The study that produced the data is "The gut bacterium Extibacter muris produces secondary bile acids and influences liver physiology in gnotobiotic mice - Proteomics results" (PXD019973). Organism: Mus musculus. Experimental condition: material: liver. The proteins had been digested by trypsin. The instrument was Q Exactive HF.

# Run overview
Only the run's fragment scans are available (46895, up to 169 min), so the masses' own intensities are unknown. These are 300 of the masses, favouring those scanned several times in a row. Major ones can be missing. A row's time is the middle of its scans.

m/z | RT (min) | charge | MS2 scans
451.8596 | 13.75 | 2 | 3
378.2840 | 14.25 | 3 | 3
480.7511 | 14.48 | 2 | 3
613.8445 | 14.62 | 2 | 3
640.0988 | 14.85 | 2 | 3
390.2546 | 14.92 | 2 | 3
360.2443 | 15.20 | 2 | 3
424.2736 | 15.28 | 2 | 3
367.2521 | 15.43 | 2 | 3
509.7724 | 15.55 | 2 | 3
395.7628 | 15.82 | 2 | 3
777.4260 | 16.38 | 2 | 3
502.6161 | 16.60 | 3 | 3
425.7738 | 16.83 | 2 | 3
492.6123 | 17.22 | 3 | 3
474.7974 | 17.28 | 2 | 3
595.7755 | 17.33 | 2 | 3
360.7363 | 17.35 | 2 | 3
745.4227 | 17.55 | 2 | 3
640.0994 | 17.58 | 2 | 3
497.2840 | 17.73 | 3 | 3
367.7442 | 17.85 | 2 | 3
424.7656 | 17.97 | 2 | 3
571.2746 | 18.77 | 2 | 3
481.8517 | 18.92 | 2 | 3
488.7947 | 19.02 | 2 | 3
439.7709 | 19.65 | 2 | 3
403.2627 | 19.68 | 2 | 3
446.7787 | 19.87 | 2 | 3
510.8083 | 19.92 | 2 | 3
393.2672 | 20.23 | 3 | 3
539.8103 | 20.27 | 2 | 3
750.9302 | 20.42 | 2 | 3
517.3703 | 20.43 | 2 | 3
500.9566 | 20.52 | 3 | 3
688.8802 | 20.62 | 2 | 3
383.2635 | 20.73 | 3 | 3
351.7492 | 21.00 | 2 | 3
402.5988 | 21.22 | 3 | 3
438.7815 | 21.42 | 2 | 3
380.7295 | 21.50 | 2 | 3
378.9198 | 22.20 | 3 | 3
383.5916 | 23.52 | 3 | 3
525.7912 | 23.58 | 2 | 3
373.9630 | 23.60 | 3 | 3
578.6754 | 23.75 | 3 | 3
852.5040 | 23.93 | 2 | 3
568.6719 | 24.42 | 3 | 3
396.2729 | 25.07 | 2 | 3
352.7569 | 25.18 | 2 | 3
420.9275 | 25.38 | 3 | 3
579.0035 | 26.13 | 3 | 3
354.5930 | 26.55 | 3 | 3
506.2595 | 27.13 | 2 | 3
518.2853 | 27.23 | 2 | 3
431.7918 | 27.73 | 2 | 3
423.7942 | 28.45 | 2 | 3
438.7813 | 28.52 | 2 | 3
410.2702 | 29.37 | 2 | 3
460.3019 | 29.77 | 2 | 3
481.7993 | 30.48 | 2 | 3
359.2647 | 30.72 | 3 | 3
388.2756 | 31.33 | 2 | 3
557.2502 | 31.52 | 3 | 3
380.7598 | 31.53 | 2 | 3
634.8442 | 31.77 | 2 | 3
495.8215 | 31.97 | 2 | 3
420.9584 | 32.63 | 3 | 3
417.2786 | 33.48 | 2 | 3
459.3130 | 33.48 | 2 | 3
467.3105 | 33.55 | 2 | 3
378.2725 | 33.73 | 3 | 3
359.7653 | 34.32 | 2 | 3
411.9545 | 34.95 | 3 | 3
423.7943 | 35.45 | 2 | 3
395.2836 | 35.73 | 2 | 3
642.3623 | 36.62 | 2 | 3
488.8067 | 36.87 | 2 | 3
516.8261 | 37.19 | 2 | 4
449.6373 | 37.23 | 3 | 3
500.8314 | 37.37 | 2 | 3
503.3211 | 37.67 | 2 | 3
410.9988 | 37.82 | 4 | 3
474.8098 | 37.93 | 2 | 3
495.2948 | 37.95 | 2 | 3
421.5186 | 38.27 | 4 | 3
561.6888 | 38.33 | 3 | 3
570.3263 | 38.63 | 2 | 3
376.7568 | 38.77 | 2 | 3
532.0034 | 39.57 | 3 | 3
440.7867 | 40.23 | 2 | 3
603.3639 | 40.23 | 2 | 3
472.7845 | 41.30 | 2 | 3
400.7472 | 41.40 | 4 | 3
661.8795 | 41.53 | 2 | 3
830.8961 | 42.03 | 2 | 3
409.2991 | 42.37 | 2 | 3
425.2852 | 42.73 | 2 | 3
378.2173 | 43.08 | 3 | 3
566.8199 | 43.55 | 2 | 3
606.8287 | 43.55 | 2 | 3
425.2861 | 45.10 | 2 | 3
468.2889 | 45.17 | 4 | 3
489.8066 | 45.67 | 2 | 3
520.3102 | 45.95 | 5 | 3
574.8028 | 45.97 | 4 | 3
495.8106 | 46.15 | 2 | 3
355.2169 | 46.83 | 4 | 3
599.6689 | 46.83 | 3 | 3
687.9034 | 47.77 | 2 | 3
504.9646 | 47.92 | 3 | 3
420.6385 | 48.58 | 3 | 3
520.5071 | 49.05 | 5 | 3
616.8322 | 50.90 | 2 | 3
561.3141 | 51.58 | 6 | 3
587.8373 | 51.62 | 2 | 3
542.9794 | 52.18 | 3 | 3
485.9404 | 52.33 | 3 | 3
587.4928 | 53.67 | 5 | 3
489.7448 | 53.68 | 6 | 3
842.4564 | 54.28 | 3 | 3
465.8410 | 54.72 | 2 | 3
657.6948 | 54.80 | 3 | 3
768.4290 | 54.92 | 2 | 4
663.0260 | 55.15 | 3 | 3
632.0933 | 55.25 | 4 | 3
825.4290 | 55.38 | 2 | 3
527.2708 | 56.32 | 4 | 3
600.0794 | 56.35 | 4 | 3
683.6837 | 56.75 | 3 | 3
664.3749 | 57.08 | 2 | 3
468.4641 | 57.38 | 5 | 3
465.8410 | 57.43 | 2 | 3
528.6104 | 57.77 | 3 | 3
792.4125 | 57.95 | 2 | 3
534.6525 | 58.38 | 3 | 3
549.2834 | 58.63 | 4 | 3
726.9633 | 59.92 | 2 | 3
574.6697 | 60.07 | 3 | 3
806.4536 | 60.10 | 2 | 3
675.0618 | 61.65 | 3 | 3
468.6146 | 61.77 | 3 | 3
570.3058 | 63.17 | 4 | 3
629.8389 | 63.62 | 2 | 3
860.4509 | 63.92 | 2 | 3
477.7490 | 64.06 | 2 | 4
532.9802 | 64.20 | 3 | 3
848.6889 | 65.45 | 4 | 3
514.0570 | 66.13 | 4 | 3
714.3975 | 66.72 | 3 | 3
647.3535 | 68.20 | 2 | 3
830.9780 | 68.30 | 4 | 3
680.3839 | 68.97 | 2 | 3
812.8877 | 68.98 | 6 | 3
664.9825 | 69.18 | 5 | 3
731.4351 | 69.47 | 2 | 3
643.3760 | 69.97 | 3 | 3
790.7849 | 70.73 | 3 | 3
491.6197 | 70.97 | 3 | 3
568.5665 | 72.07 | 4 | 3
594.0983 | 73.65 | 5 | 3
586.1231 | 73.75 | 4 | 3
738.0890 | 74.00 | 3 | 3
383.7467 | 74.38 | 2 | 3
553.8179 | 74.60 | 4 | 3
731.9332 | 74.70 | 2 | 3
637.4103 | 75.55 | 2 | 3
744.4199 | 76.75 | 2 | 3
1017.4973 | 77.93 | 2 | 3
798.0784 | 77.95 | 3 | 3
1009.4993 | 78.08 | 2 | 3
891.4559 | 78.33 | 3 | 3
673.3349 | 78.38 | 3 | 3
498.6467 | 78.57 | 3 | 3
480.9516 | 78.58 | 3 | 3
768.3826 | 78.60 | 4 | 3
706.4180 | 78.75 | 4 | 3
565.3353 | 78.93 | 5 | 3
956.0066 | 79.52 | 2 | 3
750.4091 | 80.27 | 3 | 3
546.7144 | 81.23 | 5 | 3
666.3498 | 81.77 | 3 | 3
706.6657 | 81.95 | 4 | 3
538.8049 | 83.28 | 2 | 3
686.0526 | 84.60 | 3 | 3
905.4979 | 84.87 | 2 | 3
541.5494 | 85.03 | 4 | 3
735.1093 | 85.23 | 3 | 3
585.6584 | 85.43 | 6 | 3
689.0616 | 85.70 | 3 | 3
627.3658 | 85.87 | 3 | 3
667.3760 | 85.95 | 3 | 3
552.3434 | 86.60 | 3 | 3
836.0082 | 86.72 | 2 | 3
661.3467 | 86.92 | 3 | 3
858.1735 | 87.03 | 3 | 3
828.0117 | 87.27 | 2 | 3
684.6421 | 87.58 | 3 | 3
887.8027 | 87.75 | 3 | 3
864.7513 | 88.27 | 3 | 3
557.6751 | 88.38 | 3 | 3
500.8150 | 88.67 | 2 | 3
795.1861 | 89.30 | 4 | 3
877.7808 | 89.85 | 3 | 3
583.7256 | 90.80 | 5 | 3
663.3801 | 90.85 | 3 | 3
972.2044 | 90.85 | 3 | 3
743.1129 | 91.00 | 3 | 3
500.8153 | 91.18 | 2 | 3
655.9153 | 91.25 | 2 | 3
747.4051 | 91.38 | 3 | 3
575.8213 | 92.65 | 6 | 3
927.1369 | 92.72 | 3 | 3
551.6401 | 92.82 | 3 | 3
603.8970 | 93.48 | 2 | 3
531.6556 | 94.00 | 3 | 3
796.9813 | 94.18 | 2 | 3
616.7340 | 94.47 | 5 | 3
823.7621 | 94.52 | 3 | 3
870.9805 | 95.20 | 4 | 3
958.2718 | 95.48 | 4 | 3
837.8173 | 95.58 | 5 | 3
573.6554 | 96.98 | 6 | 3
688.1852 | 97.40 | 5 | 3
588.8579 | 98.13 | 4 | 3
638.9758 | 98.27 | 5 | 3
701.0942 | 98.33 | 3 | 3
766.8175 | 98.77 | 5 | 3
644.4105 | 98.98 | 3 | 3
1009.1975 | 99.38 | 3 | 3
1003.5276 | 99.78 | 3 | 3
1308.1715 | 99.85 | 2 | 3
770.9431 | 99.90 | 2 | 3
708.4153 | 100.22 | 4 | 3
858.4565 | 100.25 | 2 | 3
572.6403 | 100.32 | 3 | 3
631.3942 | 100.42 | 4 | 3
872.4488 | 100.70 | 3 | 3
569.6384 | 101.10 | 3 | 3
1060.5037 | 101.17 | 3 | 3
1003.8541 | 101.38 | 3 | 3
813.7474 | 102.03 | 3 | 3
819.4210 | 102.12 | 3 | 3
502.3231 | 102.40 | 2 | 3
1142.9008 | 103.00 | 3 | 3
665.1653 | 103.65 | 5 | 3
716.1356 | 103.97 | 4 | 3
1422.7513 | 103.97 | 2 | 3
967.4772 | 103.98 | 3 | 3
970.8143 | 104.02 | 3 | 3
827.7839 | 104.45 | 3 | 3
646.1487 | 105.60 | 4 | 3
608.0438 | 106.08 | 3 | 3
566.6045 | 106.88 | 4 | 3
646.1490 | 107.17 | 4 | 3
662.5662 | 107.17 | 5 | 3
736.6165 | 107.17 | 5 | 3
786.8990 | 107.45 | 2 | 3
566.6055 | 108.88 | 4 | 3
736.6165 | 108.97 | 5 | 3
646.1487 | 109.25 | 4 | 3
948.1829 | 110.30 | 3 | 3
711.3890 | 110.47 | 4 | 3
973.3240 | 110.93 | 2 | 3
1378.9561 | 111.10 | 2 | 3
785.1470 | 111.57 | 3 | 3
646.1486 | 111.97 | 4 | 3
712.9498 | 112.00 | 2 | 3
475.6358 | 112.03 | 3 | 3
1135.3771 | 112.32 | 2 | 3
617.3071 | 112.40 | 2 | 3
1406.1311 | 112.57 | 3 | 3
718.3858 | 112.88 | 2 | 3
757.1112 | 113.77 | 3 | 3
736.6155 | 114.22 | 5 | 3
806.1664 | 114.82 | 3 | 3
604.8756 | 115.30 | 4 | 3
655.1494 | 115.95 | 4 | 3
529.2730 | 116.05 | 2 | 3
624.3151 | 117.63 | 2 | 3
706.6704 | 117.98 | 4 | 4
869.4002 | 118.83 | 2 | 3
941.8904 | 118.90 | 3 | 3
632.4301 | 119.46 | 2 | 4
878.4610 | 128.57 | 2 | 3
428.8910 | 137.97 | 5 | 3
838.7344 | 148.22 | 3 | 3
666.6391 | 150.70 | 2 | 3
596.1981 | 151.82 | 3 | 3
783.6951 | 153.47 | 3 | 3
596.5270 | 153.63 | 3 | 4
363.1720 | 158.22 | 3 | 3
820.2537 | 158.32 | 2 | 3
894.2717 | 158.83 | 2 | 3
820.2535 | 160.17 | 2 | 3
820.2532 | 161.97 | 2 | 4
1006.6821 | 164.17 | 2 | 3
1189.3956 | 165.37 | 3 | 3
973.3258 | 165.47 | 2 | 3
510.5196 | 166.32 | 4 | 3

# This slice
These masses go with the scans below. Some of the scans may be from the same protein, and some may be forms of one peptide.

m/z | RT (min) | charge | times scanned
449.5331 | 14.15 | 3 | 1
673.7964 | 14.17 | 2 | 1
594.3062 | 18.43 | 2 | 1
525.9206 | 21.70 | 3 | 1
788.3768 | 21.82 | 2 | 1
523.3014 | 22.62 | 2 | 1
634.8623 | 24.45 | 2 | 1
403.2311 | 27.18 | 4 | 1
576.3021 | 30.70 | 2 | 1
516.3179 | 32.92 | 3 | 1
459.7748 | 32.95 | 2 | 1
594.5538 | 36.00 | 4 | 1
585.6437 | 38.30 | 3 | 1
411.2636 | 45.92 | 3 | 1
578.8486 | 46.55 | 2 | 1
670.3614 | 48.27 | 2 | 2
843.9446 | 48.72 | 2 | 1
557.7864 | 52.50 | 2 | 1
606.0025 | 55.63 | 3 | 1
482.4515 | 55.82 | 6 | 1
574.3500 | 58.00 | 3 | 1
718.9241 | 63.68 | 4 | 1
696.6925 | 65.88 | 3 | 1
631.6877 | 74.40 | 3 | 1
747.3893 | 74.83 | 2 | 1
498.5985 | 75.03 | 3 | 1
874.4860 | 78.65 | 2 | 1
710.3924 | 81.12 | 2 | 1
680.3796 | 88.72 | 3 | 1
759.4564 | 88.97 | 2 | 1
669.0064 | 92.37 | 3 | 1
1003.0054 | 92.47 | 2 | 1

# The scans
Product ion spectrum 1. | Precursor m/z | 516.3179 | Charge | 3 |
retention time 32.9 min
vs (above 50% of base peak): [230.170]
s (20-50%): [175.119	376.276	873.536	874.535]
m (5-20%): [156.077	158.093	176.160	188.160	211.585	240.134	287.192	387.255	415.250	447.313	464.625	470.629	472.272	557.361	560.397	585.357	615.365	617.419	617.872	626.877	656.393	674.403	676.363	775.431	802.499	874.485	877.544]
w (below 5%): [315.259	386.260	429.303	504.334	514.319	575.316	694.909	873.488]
Identified fragments: 156.077 y1, 775.431 y4, 230.170 intact tag
First choice: (tmt)-K(tmt)ANFK(tmt)DH - 0.85 / other - 0.15
Source protein: Enoyl-CoA hydratase, mitochondrial (Echs1, Q8BH95)

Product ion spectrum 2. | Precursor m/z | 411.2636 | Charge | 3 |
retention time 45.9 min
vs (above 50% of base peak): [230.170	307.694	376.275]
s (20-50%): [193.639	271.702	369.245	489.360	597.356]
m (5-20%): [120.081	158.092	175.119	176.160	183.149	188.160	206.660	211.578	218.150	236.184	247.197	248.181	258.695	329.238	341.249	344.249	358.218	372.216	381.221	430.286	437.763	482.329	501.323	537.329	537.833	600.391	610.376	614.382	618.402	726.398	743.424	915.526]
Identified fragments: 376.275 y1, 489.360 y2, 618.402 y3, 437.763 y6 2+, 614.382 b4, 307.694 b4 2+, 743.424 b5, 372.216 b5 2+, 600.391 y3-H2O, 482.329 b3-H2O, 597.356 b4-NH3, 726.398 b5-NH3, 230.170 intact tag
First choice: K(tmt)AANEIK(tmt) - 0.40 / (tmt)-VGSAAQLK(tmt) - 0.15 / other - 0.45

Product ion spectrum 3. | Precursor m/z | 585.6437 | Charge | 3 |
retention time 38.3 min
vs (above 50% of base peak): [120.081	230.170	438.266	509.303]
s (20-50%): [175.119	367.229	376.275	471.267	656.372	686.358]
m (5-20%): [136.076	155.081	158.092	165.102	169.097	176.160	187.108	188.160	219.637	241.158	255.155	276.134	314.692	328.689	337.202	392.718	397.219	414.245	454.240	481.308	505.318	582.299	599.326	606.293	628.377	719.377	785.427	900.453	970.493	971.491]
Identified fragments: 175.119 y1, 414.245 y4, 471.267 y5, 599.326 y6, 686.358 y7, 785.427 y8, 900.453 y9, 971.491 y10, 367.229 b1, 438.266 b2, 219.637 b2 2+, 509.303 b3, 255.155 b3 2+, 656.372 b4, 328.689 b4 2+, 392.718 b5 2+, 970.493 b7, 158.092 y1-NH3, 397.219 y4-NH3, 454.240 y5-NH3, 582.299 y6-NH3, 481.308 a3, 628.377 a4, 155.081 int. GP, 169.097 int. PA, 187.108 int. VS, 276.134 int. FQ, 120.081 Imm-F, 230.170 intact tag
First choice: (tmt)-HAAFQADVSQGPAAR - 0.99
Source protein: (3R)-3-hydroxyacyl-CoA dehydrogenase (Hsd17b8, P50171)

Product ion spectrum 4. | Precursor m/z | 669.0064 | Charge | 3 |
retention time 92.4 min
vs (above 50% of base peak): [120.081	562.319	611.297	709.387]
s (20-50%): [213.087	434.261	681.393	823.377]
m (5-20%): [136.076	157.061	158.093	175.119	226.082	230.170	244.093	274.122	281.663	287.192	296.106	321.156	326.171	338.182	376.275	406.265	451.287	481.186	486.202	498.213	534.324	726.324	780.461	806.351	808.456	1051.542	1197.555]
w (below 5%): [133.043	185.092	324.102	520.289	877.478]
Identified fragments: 175.119 y1, 338.182 y2, 498.213 y3, 611.297 y4, 726.324 y5, 823.377 y6, 1197.555 y10, 287.192 b1, 434.261 b2, 562.319 b3, 709.387 b4, 808.456 b5, 158.093 y1-NH3, 321.156 y2-NH3, 481.186 y3-NH3, 806.351 y6-NH3, 877.478 b6-H2O, 1051.542 b8-H2O, 406.265 a2, 534.324 a3, 681.393 a4, 780.461 a5, 185.092 int. PD-CO, 213.087 int. PD, 274.122 int. IC(cam), 296.106 int. C(cam)Y-CO, 324.102 int. C(cam)Y, 326.171 int. LPD, 486.202 int. PDIC(cam), 120.081 Imm-F, 133.043 Imm-C(cam), 136.076 Imm-Y, 230.170 intact tag
First choice: (tmt)-GFQFVSSSLPDIC(cam)YR - 0.99
Source protein: CCHC-type zinc finger nucleic acid binding protein (Cnbp, P53996)

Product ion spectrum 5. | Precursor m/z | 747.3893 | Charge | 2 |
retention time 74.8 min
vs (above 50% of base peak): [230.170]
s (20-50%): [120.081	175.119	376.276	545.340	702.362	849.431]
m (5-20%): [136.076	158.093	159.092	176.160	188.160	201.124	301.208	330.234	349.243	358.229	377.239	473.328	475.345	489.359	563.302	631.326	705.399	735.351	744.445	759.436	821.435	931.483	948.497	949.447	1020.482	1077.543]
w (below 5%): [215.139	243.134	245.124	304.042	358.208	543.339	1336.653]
Identified fragments: 175.119 y1, 545.340 y5, 759.436 y7, 931.483 y9, 377.239 b1, 563.302 b3, 735.351 b5, 949.447 b7, 1020.482 b8, 158.093 y1-NH3, 245.124 y2-NH3, 358.208 y3-NH3, 349.243 a1, 120.081 Imm-F, 230.170 intact tag
First choice: (tmt)-FADGDVDAVLSR - 0.90
Source protein: Cytosolic 10-formyltetrahydrofolate dehydrogenase (Aldh1l1, Q8R0Y6)

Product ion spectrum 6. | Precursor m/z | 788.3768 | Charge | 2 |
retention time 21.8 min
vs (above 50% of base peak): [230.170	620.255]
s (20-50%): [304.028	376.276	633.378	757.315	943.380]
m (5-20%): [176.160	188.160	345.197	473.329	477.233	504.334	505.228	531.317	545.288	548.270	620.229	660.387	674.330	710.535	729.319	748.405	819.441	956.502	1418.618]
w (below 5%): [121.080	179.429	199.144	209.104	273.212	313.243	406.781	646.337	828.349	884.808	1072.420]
Identified fragments: 376.276 y1, 504.334 y2, 633.378 y3, 748.405 y4, 819.441 y5, 956.502 y6, 345.197 b1, 505.228 b2, 620.255 b3, 757.315 b4, 828.349 b5, 943.380 b6, 1072.420 b7, 477.233 a2, 729.319 a4, 209.104 int. HA, 230.170 intact tag
First choice: (tmt)-DC(cam)DHADEQK(tmt) - 0.99
Source protein: CCHC-type zinc finger nucleic acid binding protein (Cnbp, P53996)

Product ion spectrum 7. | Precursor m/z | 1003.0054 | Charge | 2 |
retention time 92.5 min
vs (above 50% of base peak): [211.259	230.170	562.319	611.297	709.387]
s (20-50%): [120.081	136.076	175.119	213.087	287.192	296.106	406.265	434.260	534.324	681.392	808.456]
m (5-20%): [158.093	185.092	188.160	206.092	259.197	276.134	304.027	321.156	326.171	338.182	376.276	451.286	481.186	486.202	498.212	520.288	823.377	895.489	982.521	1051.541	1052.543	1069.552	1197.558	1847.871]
The same neutral mass as scan 4, at another charge and at about the same time. Recurring here: that scan's b4, b5, y1, y2, y3, y4, y6 and y10.
Identified fragments: 175.119 y1, 338.182 y2, 498.212 y3, 611.297 y4, 823.377 y6, 1197.558 y10, 287.192 b1, 434.260 b2, 562.319 b3, 709.387 b4, 808.456 b5, 895.489 b6, 982.521 b7, 1069.552 b8, 158.093 y1-NH3, 321.156 y2-NH3, 481.186 y3-NH3, 1051.541 b8-H2O, 259.197 a1, 406.265 a2, 534.324 a3, 681.392 a4, 185.092 int. PD-CO, 213.087 int. PD, 276.134 int. FQ, 326.171 int. LPD, 486.202 int. PDIC(cam), 120.081 Imm-F, 136.076 Imm-Y, 230.170 intact tag, 1052.543 b8-H2O 13C
First choice: (tmt)-GFQFVSSSLPDIC(cam)YR - 0.99
Source protein: CCHC-type zinc finger nucleic acid binding protein (Cnbp, P53996)

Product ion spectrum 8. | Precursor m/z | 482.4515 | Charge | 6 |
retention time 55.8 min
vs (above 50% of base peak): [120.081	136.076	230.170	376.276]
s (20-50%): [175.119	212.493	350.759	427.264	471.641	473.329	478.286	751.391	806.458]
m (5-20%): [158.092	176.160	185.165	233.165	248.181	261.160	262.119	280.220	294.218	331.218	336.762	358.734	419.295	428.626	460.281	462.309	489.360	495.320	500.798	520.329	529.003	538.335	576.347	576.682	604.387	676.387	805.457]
Identified fragments: 376.276 y1, 473.329 y2, 358.734 y4 2+, 427.264 y5 2+, 500.798 y6 2+, 294.218 b1 2+, 350.759 b2 2+, 428.626 b5 3+, 471.641 b6 3+, 495.320 b7 3+, 538.335 b8 3+, 576.347 b9 3+, 806.458 b14 3+, 120.081 Imm-F, 136.076 Imm-Y, 230.170 intact tag, 576.682 b9 3+ 13C
First choice: (tmt)-K(tmt)LPEK(tmt)EAENYFHSRPK(tmt) - 0.99
Source protein: Pyridoxine-5'-phosphate oxidase (Pnpo, Q91XF0)

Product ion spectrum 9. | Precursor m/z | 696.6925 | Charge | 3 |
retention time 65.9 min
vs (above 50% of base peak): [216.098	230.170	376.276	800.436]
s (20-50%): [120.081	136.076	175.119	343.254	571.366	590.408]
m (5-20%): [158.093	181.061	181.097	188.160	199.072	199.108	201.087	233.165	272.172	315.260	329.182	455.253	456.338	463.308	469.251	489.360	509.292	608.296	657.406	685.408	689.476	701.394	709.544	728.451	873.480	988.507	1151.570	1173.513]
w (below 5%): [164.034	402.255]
Identified fragments: 175.119 y1, 657.406 y6, 873.480 y8, 988.507 y9, 1151.570 y10, 343.254 b1, 456.338 b2, 571.366 b3, 685.408 b4, 800.436 b5, 469.251 b6 2+, 608.296 b8 2+, 158.093 y1-NH3, 315.260 a1, 136.076 Imm-Y, 230.170 intact tag
First choice: (tmt)-LIDNDHYDSENIAAIR - 0.99
Source protein: Spectrin alpha chain, erythrocytic 1 (Spta1, P08032)

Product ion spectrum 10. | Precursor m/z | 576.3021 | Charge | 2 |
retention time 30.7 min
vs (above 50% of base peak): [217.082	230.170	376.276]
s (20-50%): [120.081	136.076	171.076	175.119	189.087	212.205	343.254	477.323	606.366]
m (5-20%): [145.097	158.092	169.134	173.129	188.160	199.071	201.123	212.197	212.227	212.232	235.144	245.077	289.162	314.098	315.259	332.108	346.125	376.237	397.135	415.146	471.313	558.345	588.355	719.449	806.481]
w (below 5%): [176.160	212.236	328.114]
Identified fragments: 376.276 y1, 477.323 y2, 606.366 y3, 719.449 y4, 806.481 y5, 217.082 b2, 346.125 b3, 588.355 y3-H2O, 199.071 b2-H2O, 328.114 b3-H2O, 415.146 b4-H2O, 189.087 a2, 173.129 int. SI-CO, 201.123 int. SI, 245.077 int. DE, 314.098 int. DES-H2O, 332.108 int. DES, 230.170 intact tag
First choice: TDESIETK(tmt) - 0.99
Source protein: Succinate dehydrogenase assembly factor 2, mitochondrial (Sdhaf2, Q8C6I2)

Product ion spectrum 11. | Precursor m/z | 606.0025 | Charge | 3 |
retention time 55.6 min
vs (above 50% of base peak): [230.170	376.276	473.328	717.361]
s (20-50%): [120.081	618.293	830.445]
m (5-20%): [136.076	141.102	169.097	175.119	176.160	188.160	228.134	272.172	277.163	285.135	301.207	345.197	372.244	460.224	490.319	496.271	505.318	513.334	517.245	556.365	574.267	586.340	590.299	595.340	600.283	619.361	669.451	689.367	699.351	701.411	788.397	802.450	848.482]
Identified fragments: 175.119 y1, 272.172 y2, 496.271 b2, 595.340 b3, 230.170 intact tag
First choice: (tmt)-HEVILADIASHEPR - 0.60 / other - 0.40
Source protein: Spectrin alpha chain, erythrocytic 1 (Spta1, P08032), if the peptide is right

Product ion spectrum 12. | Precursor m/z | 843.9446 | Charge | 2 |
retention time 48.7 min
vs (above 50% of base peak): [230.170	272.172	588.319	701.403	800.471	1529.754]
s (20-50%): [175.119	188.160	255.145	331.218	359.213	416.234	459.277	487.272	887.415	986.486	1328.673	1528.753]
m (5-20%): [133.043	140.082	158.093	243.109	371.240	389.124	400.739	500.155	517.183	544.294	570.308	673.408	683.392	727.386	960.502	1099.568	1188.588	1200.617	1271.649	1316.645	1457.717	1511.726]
Identified fragments: 175.119 y1, 272.172 y2, 371.240 y3, 727.386 y7, 887.415 y8, 986.486 y9, 1099.568 y10, 1200.617 y11, 1271.649 y12, 1328.673 y13, 359.213 b1, 416.234 b2, 487.272 b3, 588.319 b4, 701.403 b5, 800.471 b6, 960.502 b7, 1188.588 b10, 1316.645 b11, 158.093 y1-NH3, 255.145 y2-NH3, 570.308 b4-H2O, 683.392 b5-H2O, 331.218 a1, 459.277 a3, 673.408 a5, 243.109 int. NQ, 389.124 int. C(cam)GGN, 133.043 Imm-C(cam), 230.170 intact tag
First choice: (tmt)-EGATLVC(cam)GGNQVPR - 0.99
Source protein: Cytosolic 10-formyltetrahydrofolate dehydrogenase (Aldh1l1, Q8R0Y6)

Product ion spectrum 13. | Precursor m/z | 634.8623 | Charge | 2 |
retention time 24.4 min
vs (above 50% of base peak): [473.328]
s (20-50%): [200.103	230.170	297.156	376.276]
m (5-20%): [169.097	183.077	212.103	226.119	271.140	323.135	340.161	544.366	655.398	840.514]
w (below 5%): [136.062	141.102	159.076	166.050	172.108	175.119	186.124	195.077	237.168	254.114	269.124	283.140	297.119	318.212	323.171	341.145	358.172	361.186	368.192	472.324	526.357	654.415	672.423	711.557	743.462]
Identified fragments: 376.276 y1, 473.328 y2, 544.366 y3, 672.423 y4, 743.462 y5, 840.514 y6, 200.103 b2, 271.140 b3, 358.172 b4, 526.357 y3-H2O, 654.415 y4-H2O, 655.398 y4-NH3, 183.077 b2-NH3, 254.114 b3-NH3, 340.161 b4-H2O, 341.145 b4-NH3, 172.108 a2, 141.102 int. AP-CO, 159.076 int. AS, 169.097 int. AP, 297.156 int. PAQ, 368.192 int. APAQ, 230.170 intact tag
First choice: AQASAPAQAPK(tmt) - 0.99
Source protein: Large ribosomal subunit protein eL29 (Rpl29, P47915)

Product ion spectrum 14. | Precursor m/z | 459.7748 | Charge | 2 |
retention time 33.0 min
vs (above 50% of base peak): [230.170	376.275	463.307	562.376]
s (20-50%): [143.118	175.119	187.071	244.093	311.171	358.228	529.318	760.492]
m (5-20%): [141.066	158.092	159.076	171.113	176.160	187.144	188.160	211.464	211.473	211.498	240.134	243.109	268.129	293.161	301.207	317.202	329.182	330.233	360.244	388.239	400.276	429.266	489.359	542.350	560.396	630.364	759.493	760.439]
Identified fragments: 376.275 y1, 463.307 y2, 562.376 y3, 187.071 b2, 244.093 b3, 358.228 y5-NH3 2+, 159.076 a2, 143.118 int. GI-CO, 171.113 int. GI, 230.170 intact tag
First choice: ADGIVSK(tmt) - 0.98
Source protein: Small ribosomal subunit protein eS21 (Rps21, Q9CQR2)

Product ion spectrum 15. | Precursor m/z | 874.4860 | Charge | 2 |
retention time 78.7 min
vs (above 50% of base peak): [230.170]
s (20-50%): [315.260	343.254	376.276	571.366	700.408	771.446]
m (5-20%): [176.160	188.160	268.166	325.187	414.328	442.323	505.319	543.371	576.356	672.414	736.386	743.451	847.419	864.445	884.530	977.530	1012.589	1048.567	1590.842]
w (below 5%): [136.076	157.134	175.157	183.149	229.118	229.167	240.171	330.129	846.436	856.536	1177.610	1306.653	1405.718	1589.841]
Identified fragments: 376.276 y1, 505.319 y2, 576.356 y3, 736.386 y4, 864.445 y5, 977.530 y6, 1048.567 y7, 1177.610 y8, 1306.653 y9, 1405.718 y10, 343.254 b1, 442.323 b2, 571.366 b3, 700.408 b4, 771.446 b5, 884.530 b6, 1012.589 b7, 846.436 y5-H2O, 847.419 y5-NH3, 315.260 a1, 414.328 a2, 543.371 a3, 672.414 a4, 743.451 a5, 856.536 a6, 229.118 int. VE, 330.129 int. EEA, 230.170 intact tag
First choice: (tmt)-LVEEAIQC(cam)AEK(tmt) - 0.99
Source protein: Enoyl-CoA hydratase, mitochondrial (Echs1, Q8BH95)

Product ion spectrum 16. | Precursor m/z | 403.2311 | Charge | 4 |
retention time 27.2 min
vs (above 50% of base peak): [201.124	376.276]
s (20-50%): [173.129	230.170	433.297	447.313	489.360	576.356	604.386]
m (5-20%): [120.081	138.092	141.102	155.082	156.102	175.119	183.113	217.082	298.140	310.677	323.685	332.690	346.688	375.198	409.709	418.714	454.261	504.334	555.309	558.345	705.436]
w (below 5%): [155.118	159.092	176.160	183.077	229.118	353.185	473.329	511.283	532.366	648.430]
Identified fragments: 376.276 y1, 433.297 y2, 532.366 y3, 454.261 b2, 555.309 b3, 346.688 b4 2+, 375.198 b5 2+, 418.714 b6 2+, 409.709 b6-H2O 2+, 230.170 intact tag
First choice: (tmt)-SHTHGSLEVGK(tmt) - 0.99
Source protein: Probable imidazolonepropionase (Amdhd1, Q9DBA8)

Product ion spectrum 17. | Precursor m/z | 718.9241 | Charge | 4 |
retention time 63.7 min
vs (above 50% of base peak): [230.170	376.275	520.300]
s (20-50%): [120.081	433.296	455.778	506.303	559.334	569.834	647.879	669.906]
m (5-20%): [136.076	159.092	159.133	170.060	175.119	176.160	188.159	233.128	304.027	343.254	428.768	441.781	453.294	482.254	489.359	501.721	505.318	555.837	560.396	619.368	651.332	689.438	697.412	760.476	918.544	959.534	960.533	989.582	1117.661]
Identified fragments: 376.275 y1, 433.296 y2, 453.294 y4 2+, 1117.661 y6, 559.334 y6 2+, 455.778 b4 2+, 520.300 b5 2+, 569.834 b6 2+, 619.368 b7 2+, 647.879 b8 2+, 697.412 b9 2+, 120.081 Imm-F, 230.170 intact tag
First choice: (tmt)-K(tmt)EGHEVVGVFTIPDK(tmt)DGK(tmt) at M+1 - 0.99
Source protein: Cytosolic 10-formyltetrahydrofolate dehydrogenase (Aldh1l1, Q8R0Y6)

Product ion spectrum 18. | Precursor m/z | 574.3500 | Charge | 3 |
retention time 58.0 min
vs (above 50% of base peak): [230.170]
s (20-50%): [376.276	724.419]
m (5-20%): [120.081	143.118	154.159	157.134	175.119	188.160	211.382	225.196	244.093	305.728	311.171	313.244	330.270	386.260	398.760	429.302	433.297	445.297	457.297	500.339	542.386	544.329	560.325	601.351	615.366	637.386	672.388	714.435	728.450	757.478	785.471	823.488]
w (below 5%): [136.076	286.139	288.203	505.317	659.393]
Identified fragments: 637.386 y3, 724.419 y4, 823.488 y5, 542.386 b3, 728.450 b5, 785.471 b6, 157.134 a2, 757.478 a6, 244.093 int. ADG, 286.139 int. DGI, 500.339 int. AK(tmt)A, 544.329 int. K(tmt)AD, 601.351 int. K(tmt)ADG, 615.366 int. AK(tmt)AD, 120.081 Imm-F, 230.170 intact tag
First choice: LAK(tmt)ADGIVSK(tmt)NF - 0.99
Source protein: Small ribosomal subunit protein eS21 (Rps21, Q9CQR2)

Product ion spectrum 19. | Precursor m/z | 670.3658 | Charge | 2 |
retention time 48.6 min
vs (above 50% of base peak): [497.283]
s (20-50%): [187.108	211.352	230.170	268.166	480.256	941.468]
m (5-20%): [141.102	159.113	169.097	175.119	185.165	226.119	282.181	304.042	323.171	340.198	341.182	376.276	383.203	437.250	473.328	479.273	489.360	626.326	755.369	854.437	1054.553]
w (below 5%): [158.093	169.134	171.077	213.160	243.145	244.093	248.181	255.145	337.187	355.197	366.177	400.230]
Identified fragments: no ion series assigned
First choice: not identified

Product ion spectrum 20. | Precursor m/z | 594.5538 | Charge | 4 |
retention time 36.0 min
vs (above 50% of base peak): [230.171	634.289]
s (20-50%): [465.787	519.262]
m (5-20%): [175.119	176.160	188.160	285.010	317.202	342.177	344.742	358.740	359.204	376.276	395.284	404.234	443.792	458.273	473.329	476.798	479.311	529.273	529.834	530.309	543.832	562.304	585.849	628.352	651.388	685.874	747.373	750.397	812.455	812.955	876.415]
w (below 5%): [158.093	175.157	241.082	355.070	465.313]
Identified fragments: 175.119 y1, 359.204 y3, 458.273 y4, 476.798 y6 2+, 628.352 y9 2+, 317.202 b1, 404.234 b2, 519.262 b3, 634.289 b4, 747.373 b5, 876.415 b6, 158.093 y1-NH3, 342.177 y3-NH3, 230.171 intact tag
First choice: (tmt)-SSDDLEENSSEHK(tmt)VPSR at M+1 - 0.95
Source protein: Calmin (Clmn, Q8C5W0)

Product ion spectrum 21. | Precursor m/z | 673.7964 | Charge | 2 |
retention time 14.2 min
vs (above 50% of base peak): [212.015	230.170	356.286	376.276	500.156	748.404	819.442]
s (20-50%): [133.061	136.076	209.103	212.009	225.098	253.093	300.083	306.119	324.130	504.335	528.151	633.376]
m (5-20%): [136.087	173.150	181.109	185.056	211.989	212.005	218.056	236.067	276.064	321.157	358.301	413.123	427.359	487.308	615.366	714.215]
Relative to scan 6, the neutral mass is about 229.16 Da lighter. Recurring here: that scan's y1, y2, y3, y4 and y5. Shifted by that mass: scan 6's b2 to 276.064, b4 to 528.151, b6 to 714.215.
Identified fragments: 376.276 y1, 504.335 y2, 633.376 y3, 748.404 y4, 819.442 y5, 276.064 b2, 528.151 b4, 714.215 b6, 487.308 y2-NH3, 615.366 y3-H2O, 413.123 b7-H2O 2+, 500.156 a4, 324.130 int. DHA, 230.170 intact tag
First choice: DC(cam)DHADEQK(tmt) - 0.99
Source protein: CCHC-type zinc finger nucleic acid binding protein (Cnbp, P53996)

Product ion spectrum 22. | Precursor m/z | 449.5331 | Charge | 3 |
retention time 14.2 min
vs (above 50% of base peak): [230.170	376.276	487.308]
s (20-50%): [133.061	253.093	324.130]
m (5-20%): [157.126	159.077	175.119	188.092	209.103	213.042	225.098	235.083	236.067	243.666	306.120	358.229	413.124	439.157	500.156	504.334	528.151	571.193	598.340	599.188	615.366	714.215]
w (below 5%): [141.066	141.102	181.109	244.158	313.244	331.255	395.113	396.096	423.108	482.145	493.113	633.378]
The same neutral mass as scan 21, at another charge and at about the same time. Recurring here: scan 21's b4, b6, y1, y2 and y3.
Identified fragments: 376.276 y1, 504.334 y2, 633.378 y3, 528.151 b4, 599.188 b5, 714.215 b6, 487.308 y2-NH3, 244.158 y2-NH3 2+, 615.366 y3-H2O, 413.124 b7-H2O 2+, 500.156 a4, 571.193 a5, 324.130 int. DHA, 439.157 int. DHAD, 230.170 intact tag
First choice: DC(cam)DHADEQK(tmt) - 0.95
Source protein: CCHC-type zinc finger nucleic acid binding protein (Cnbp, P53996)

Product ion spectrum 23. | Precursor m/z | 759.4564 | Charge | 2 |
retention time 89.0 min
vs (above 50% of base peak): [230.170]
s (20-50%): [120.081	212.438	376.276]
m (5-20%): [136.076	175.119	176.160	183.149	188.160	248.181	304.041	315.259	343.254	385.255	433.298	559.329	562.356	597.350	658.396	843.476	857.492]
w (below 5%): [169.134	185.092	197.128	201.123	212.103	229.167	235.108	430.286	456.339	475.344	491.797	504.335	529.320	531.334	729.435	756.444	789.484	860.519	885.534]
Identified fragments: 376.276 y1, 562.356 y2, 789.484 y4, 860.519 y5, 343.254 b1, 430.286 b2, 559.329 b3, 658.396 b4, 729.435 b5, 843.476 b6, 315.259 a1, 531.334 a3, 230.170 intact tag
First choice: (tmt)-LSEVANLWK(tmt) - 0.99
Source protein: Spectrin alpha chain, erythrocytic 1 (Spta1, P08032)

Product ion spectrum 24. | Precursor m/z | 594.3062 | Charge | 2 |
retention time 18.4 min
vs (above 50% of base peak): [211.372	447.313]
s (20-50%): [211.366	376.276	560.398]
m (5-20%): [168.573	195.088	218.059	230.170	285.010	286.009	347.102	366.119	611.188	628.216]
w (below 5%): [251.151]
Identified fragments: 376.276 y1, 447.313 y2, 560.398 y3, 218.059 b2, 347.102 b3, 628.216 b6, 195.088 int. GH, 251.151 int. HL, 230.170 intact tag
First choice: C(cam)GESGHLAK(tmt) - 0.99
Source protein: CCHC-type zinc finger nucleic acid binding protein (Cnbp, P53996)

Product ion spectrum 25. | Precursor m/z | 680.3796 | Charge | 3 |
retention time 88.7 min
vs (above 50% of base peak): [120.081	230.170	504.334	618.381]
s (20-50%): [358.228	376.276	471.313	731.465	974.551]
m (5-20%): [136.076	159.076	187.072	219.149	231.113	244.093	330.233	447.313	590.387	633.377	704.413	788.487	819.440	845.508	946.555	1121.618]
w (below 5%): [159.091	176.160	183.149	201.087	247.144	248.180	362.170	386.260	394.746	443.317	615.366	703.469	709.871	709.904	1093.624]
Identified fragments: 376.276 y1, 447.313 y2, 504.334 y3, 633.377 y4, 704.413 y5, 819.440 y6, 358.228 b1, 471.313 b2, 618.381 b3, 731.465 b4, 788.487 b5, 845.508 b6, 974.551 b7, 1121.618 b8, 615.366 y4-H2O, 330.233 a1, 443.317 a2, 590.387 a3, 703.469 a4, 946.555 a7, 1093.624 a8, 159.076 int. GE-CO, 187.072 int. GE, 201.087 int. AE, 219.149 int. FV-CO, 244.093 int. GGE, 247.144 int. FV, 362.170 int. FVD, 120.081 Imm-F, 230.170 intact tag
First choice: (tmt)-QLFIGGEFVDAEGAK(tmt) - 0.99
Source protein: Cytosolic 10-formyltetrahydrofolate dehydrogenase (Aldh1l1, Q8R0Y6)

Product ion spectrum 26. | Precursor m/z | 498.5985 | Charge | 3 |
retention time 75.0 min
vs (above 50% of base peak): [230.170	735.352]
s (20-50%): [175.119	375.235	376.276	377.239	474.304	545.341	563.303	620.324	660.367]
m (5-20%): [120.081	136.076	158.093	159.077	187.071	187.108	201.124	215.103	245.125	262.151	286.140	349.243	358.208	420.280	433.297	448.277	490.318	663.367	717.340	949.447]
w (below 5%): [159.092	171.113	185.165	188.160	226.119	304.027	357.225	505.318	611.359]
Same neutral mass as scan 5, at another charge and at about the same time. The peaks in common include scan 5's b1, b3, b5, b7, y1 and y5.
Identified fragments: 175.119 y1, 262.151 y2, 375.235 y3, 474.304 y4, 545.341 y5, 660.367 y6, 377.239 b1, 448.277 b2, 563.303 b3, 620.324 b4, 735.352 b5, 949.447 b7, 158.093 y1-NH3, 245.125 y2-NH3, 357.225 y3-H2O, 358.208 y3-NH3, 717.340 b5-H2O, 349.243 a1, 420.280 a2, 159.077 int. AD-CO, 171.113 int. AV, 187.071 int. AD, 187.108 int. DV-CO, 201.124 int. LS, 215.103 int. DV, 286.140 int. VDA, 120.081 Imm-F, 230.170 intact tag
First choice: (tmt)-FADGDVDAVLSR - 0.99
Source protein: Cytosolic 10-formyltetrahydrofolate dehydrogenase (Aldh1l1, Q8R0Y6)

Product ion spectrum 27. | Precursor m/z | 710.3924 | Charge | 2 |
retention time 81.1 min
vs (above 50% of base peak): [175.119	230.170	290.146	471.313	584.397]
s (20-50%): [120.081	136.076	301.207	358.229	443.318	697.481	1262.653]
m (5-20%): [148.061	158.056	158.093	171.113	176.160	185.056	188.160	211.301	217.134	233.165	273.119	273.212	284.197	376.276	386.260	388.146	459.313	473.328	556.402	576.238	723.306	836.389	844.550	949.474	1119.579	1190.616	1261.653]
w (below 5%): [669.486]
Identified fragments: 175.119 y1, 290.146 y2, 576.238 y5, 723.306 y6, 836.389 y7, 949.474 y8, 1119.579 y10, 301.207 b1, 358.229 b2, 471.313 b3, 584.397 b4, 697.481 b5, 844.550 b6, 158.093 y1-NH3, 273.119 y2-NH3, 388.146 y3-NH3, 273.212 a1, 443.318 a3, 556.402 a4, 669.486 a5, 171.113 int. GL, 284.197 int. GLI, 120.081 Imm-F, 230.170 intact tag
First choice: (tmt)-AGLILFGNDDR - 0.99
Source protein: Cytosolic 10-formyltetrahydrofolate dehydrogenase (Aldh1l1, Q8R0Y6)

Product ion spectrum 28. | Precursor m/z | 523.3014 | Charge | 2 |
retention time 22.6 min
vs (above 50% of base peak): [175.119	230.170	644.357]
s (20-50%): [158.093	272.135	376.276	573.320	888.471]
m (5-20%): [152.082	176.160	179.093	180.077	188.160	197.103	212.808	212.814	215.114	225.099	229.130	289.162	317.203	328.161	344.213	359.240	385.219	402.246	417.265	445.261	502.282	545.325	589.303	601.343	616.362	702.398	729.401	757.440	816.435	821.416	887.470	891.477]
Identified fragments: 175.119 y1, 289.162 y3, 402.246 y4, 601.343 y7, 729.401 y8, 317.203 b1, 445.261 b2, 502.282 b3, 573.320 b4, 644.357 b5, 757.440 b6, 158.093 y1-NH3, 215.114 y2-NH3, 272.135 y3-NH3, 385.219 y4-NH3, 417.265 a2, 545.325 a4, 616.362 a5, 328.161 int. QGAA, 230.170 intact tag
First choice: (tmt)-SQGAAIGGR - 0.90

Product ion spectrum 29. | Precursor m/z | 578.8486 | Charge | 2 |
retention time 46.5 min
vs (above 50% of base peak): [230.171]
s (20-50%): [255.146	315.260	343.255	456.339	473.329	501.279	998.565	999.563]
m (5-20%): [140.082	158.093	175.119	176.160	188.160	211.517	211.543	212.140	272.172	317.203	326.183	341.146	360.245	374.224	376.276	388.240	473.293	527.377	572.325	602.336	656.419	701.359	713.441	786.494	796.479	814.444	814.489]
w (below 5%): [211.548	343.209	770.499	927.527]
Identified fragments: 175.119 y1, 272.172 y2, 343.209 y3, 501.279 y5, 701.359 y7, 814.444 y8, 343.255 b1, 456.339 b2, 527.377 b3, 656.419 b4, 713.441 b5, 814.489 b6, 158.093 y1-NH3, 255.146 y2-NH3, 326.183 y3-NH3, 796.479 b6-H2O, 315.260 a1, 786.494 a6, 230.171 intact tag
First choice: (tmt)-LIAEGTAPR - 0.99
Source protein: Cytosolic 10-formyltetrahydrofolate dehydrogenase (Aldh1l1, Q8R0Y6)

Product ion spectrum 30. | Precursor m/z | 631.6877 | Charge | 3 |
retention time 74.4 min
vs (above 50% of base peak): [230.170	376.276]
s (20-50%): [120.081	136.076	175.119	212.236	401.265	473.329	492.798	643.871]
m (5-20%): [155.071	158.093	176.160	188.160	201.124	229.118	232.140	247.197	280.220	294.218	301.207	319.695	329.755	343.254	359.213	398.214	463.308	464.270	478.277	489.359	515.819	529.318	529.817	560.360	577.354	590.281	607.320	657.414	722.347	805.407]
Identified fragments: 175.119 y1, 232.140 y2, 478.277 y4, 607.320 y5, 722.347 y6, 294.218 b1 2+, 401.265 b3 2+, 529.817 b5 2+, 643.871 b7 2+, 158.093 y1-NH3, 577.354 b6-H2O 2+, 120.081 Imm-F, 230.170 intact tag
First choice: (tmt)-K(tmt)VDQELDEVFGR - 0.99
Source protein: Cytochrome P450 4V2 (Cyp4v2, Q9DBW0)

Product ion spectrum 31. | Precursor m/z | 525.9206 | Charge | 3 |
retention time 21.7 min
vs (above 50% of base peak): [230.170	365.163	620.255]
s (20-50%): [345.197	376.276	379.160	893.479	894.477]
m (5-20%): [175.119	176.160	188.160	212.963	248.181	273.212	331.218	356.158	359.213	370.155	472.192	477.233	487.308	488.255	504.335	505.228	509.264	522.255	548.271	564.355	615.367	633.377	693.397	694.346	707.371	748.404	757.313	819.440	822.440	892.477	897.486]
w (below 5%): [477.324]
The same neutral mass as scan 6, at another charge and at about the same time. The peaks in common include scan 6's b2, b3, b4, y1, y2, y3, y4 and y5.
Identified fragments: 376.276 y1, 504.335 y2, 633.377 y3, 748.404 y4, 819.440 y5, 345.197 b1, 505.228 b2, 620.255 b3, 757.313 b4, 379.160 b4 2+, 472.192 b6 2+, 487.308 y2-NH3, 615.367 y3-H2O, 370.155 b4-H2O 2+, 477.233 a2, 230.170 intact tag
First choice: (tmt)-DC(cam)DHADEQK(tmt) - 0.99
Source protein: CCHC-type zinc finger nucleic acid binding protein (Cnbp, P53996)

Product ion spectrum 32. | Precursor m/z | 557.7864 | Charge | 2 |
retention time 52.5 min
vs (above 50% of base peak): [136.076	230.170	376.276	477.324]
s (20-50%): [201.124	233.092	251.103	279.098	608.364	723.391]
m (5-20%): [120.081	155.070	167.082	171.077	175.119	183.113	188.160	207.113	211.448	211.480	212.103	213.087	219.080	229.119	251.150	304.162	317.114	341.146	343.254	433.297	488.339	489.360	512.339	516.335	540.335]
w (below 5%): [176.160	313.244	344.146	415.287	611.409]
Identified fragments: 376.276 y1, 477.324 y2, 608.364 y3, 723.391 y4, 279.098 b2, 251.103 a2, 201.124 int. DI-CO, 229.119 int. DI, 344.146 int. DID, 136.076 Imm-Y, 230.170 intact tag
First choice: YDIDMTK(tmt) - 0.98
Source protein: NADH dehydrogenase [ubiquinone] iron-sulfur protein 8, mitochondrial (Ndufs8, Q8K3J1)

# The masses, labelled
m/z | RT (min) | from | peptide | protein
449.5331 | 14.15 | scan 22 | DC(cam)DHADEQK(tmt) | Cnbp
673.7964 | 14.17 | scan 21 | DC(cam)DHADEQK(tmt) | Cnbp
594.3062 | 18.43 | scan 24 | C(cam)GESGHLAK(tmt) | Cnbp
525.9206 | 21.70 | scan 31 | (tmt)-DC(cam)DHADEQK(tmt) | Cnbp
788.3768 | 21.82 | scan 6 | (tmt)-DC(cam)DHADEQK(tmt) | Cnbp
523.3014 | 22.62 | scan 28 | (tmt)-SQGAAIGGR | -
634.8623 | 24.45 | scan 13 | AQASAPAQAPK(tmt) | Rpl29
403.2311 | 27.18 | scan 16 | (tmt)-SHTHGSLEVGK(tmt) | Amdhd1
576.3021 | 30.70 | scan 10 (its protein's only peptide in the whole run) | TDESIETK(tmt) | Sdhaf2 (rests on one peptide)
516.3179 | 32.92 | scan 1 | (tmt)-K(tmt)ANFK(tmt)DH | Echs1
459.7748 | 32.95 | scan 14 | ADGIVSK(tmt) | Rps21
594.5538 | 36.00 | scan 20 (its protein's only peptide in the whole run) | (tmt)-SSDDLEENSSEHK(tmt)VPSR at M+1 | Clmn (rests on one peptide)
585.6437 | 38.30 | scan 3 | (tmt)-HAAFQADVSQGPAAR | Hsd17b8
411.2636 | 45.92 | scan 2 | K(tmt)AANEIK(tmt) (only a guess) | -
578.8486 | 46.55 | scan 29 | (tmt)-LIAEGTAPR | Aldh1l1
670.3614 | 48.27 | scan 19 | unassigned | -
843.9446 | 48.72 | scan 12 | (tmt)-EGATLVC(cam)GGNQVPR | Aldh1l1
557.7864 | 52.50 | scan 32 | YDIDMTK(tmt) | Ndufs8
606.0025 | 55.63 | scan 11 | (tmt)-HEVILADIASHEPR (uncertain) | Spta1, if the peptide is right
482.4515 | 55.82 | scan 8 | (tmt)-K(tmt)LPEK(tmt)EAENYFHSRPK(tmt) | Pnpo
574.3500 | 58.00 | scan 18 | LAK(tmt)ADGIVSK(tmt)NF | Rps21
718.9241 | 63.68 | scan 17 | (tmt)-K(tmt)EGHEVVGVFTIPDK(tmt)DGK(tmt) at M+1 | Aldh1l1
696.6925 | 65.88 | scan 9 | (tmt)-LIDNDHYDSENIAAIR | Spta1
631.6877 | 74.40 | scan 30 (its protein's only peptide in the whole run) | (tmt)-K(tmt)VDQELDEVFGR | Cyp4v2 (rests on one peptide)
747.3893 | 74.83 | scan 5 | (tmt)-FADGDVDAVLSR | Aldh1l1
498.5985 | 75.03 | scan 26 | (tmt)-FADGDVDAVLSR | Aldh1l1
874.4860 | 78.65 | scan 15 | (tmt)-LVEEAIQC(cam)AEK(tmt) | Echs1
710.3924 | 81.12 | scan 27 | (tmt)-AGLILFGNDDR | Aldh1l1
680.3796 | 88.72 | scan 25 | (tmt)-QLFIGGEFVDAEGAK(tmt) | Aldh1l1
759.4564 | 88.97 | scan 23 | (tmt)-LSEVANLWK(tmt) | Spta1
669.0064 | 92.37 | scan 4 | (tmt)-GFQFVSSSLPDIC(cam)YR | Cnbp
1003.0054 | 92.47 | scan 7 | (tmt)-GFQFVSSSLPDIC(cam)YR | Cnbp

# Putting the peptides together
- Scans 1 and 15: 2 peptides of Enoyl-CoA hydratase, mitochondrial (Echs1, Q8BH95). These scans cover residues 218-228 and 284-290 of its 290 residues.
- Scans 4, 6, 7, 21, 22, 24 and 31: 3 peptides of CCHC-type zinc finger nucleic acid binding protein (Cnbp, P53996). These scans cover residues 42-65 and 111-119 of its 178 residues.
- Scans 5, 12, 17, 25, 26, 27 and 29: 6 peptides of Cytosolic 10-formyltetrahydrofolate dehydrogenase (Aldh1l1, Q8R0Y6). These scans cover residues 21-38, 182-190, 275-285, 423-437, 768-781 and 815-826 of its 902 residues.
- Scans 9 and 23: 2 peptides of Spectrin alpha chain, erythrocytic 1 (Spta1, P08032). These scans cover residues 540-555 and 660-668 of its 2415 residues. Scan 11 may belong here too.
- Scans 14 and 18: 2 peptides of Small ribosomal subunit protein eS21 (Rps21, Q9CQR2). These scans cover residues 72-83 of its 83 residues.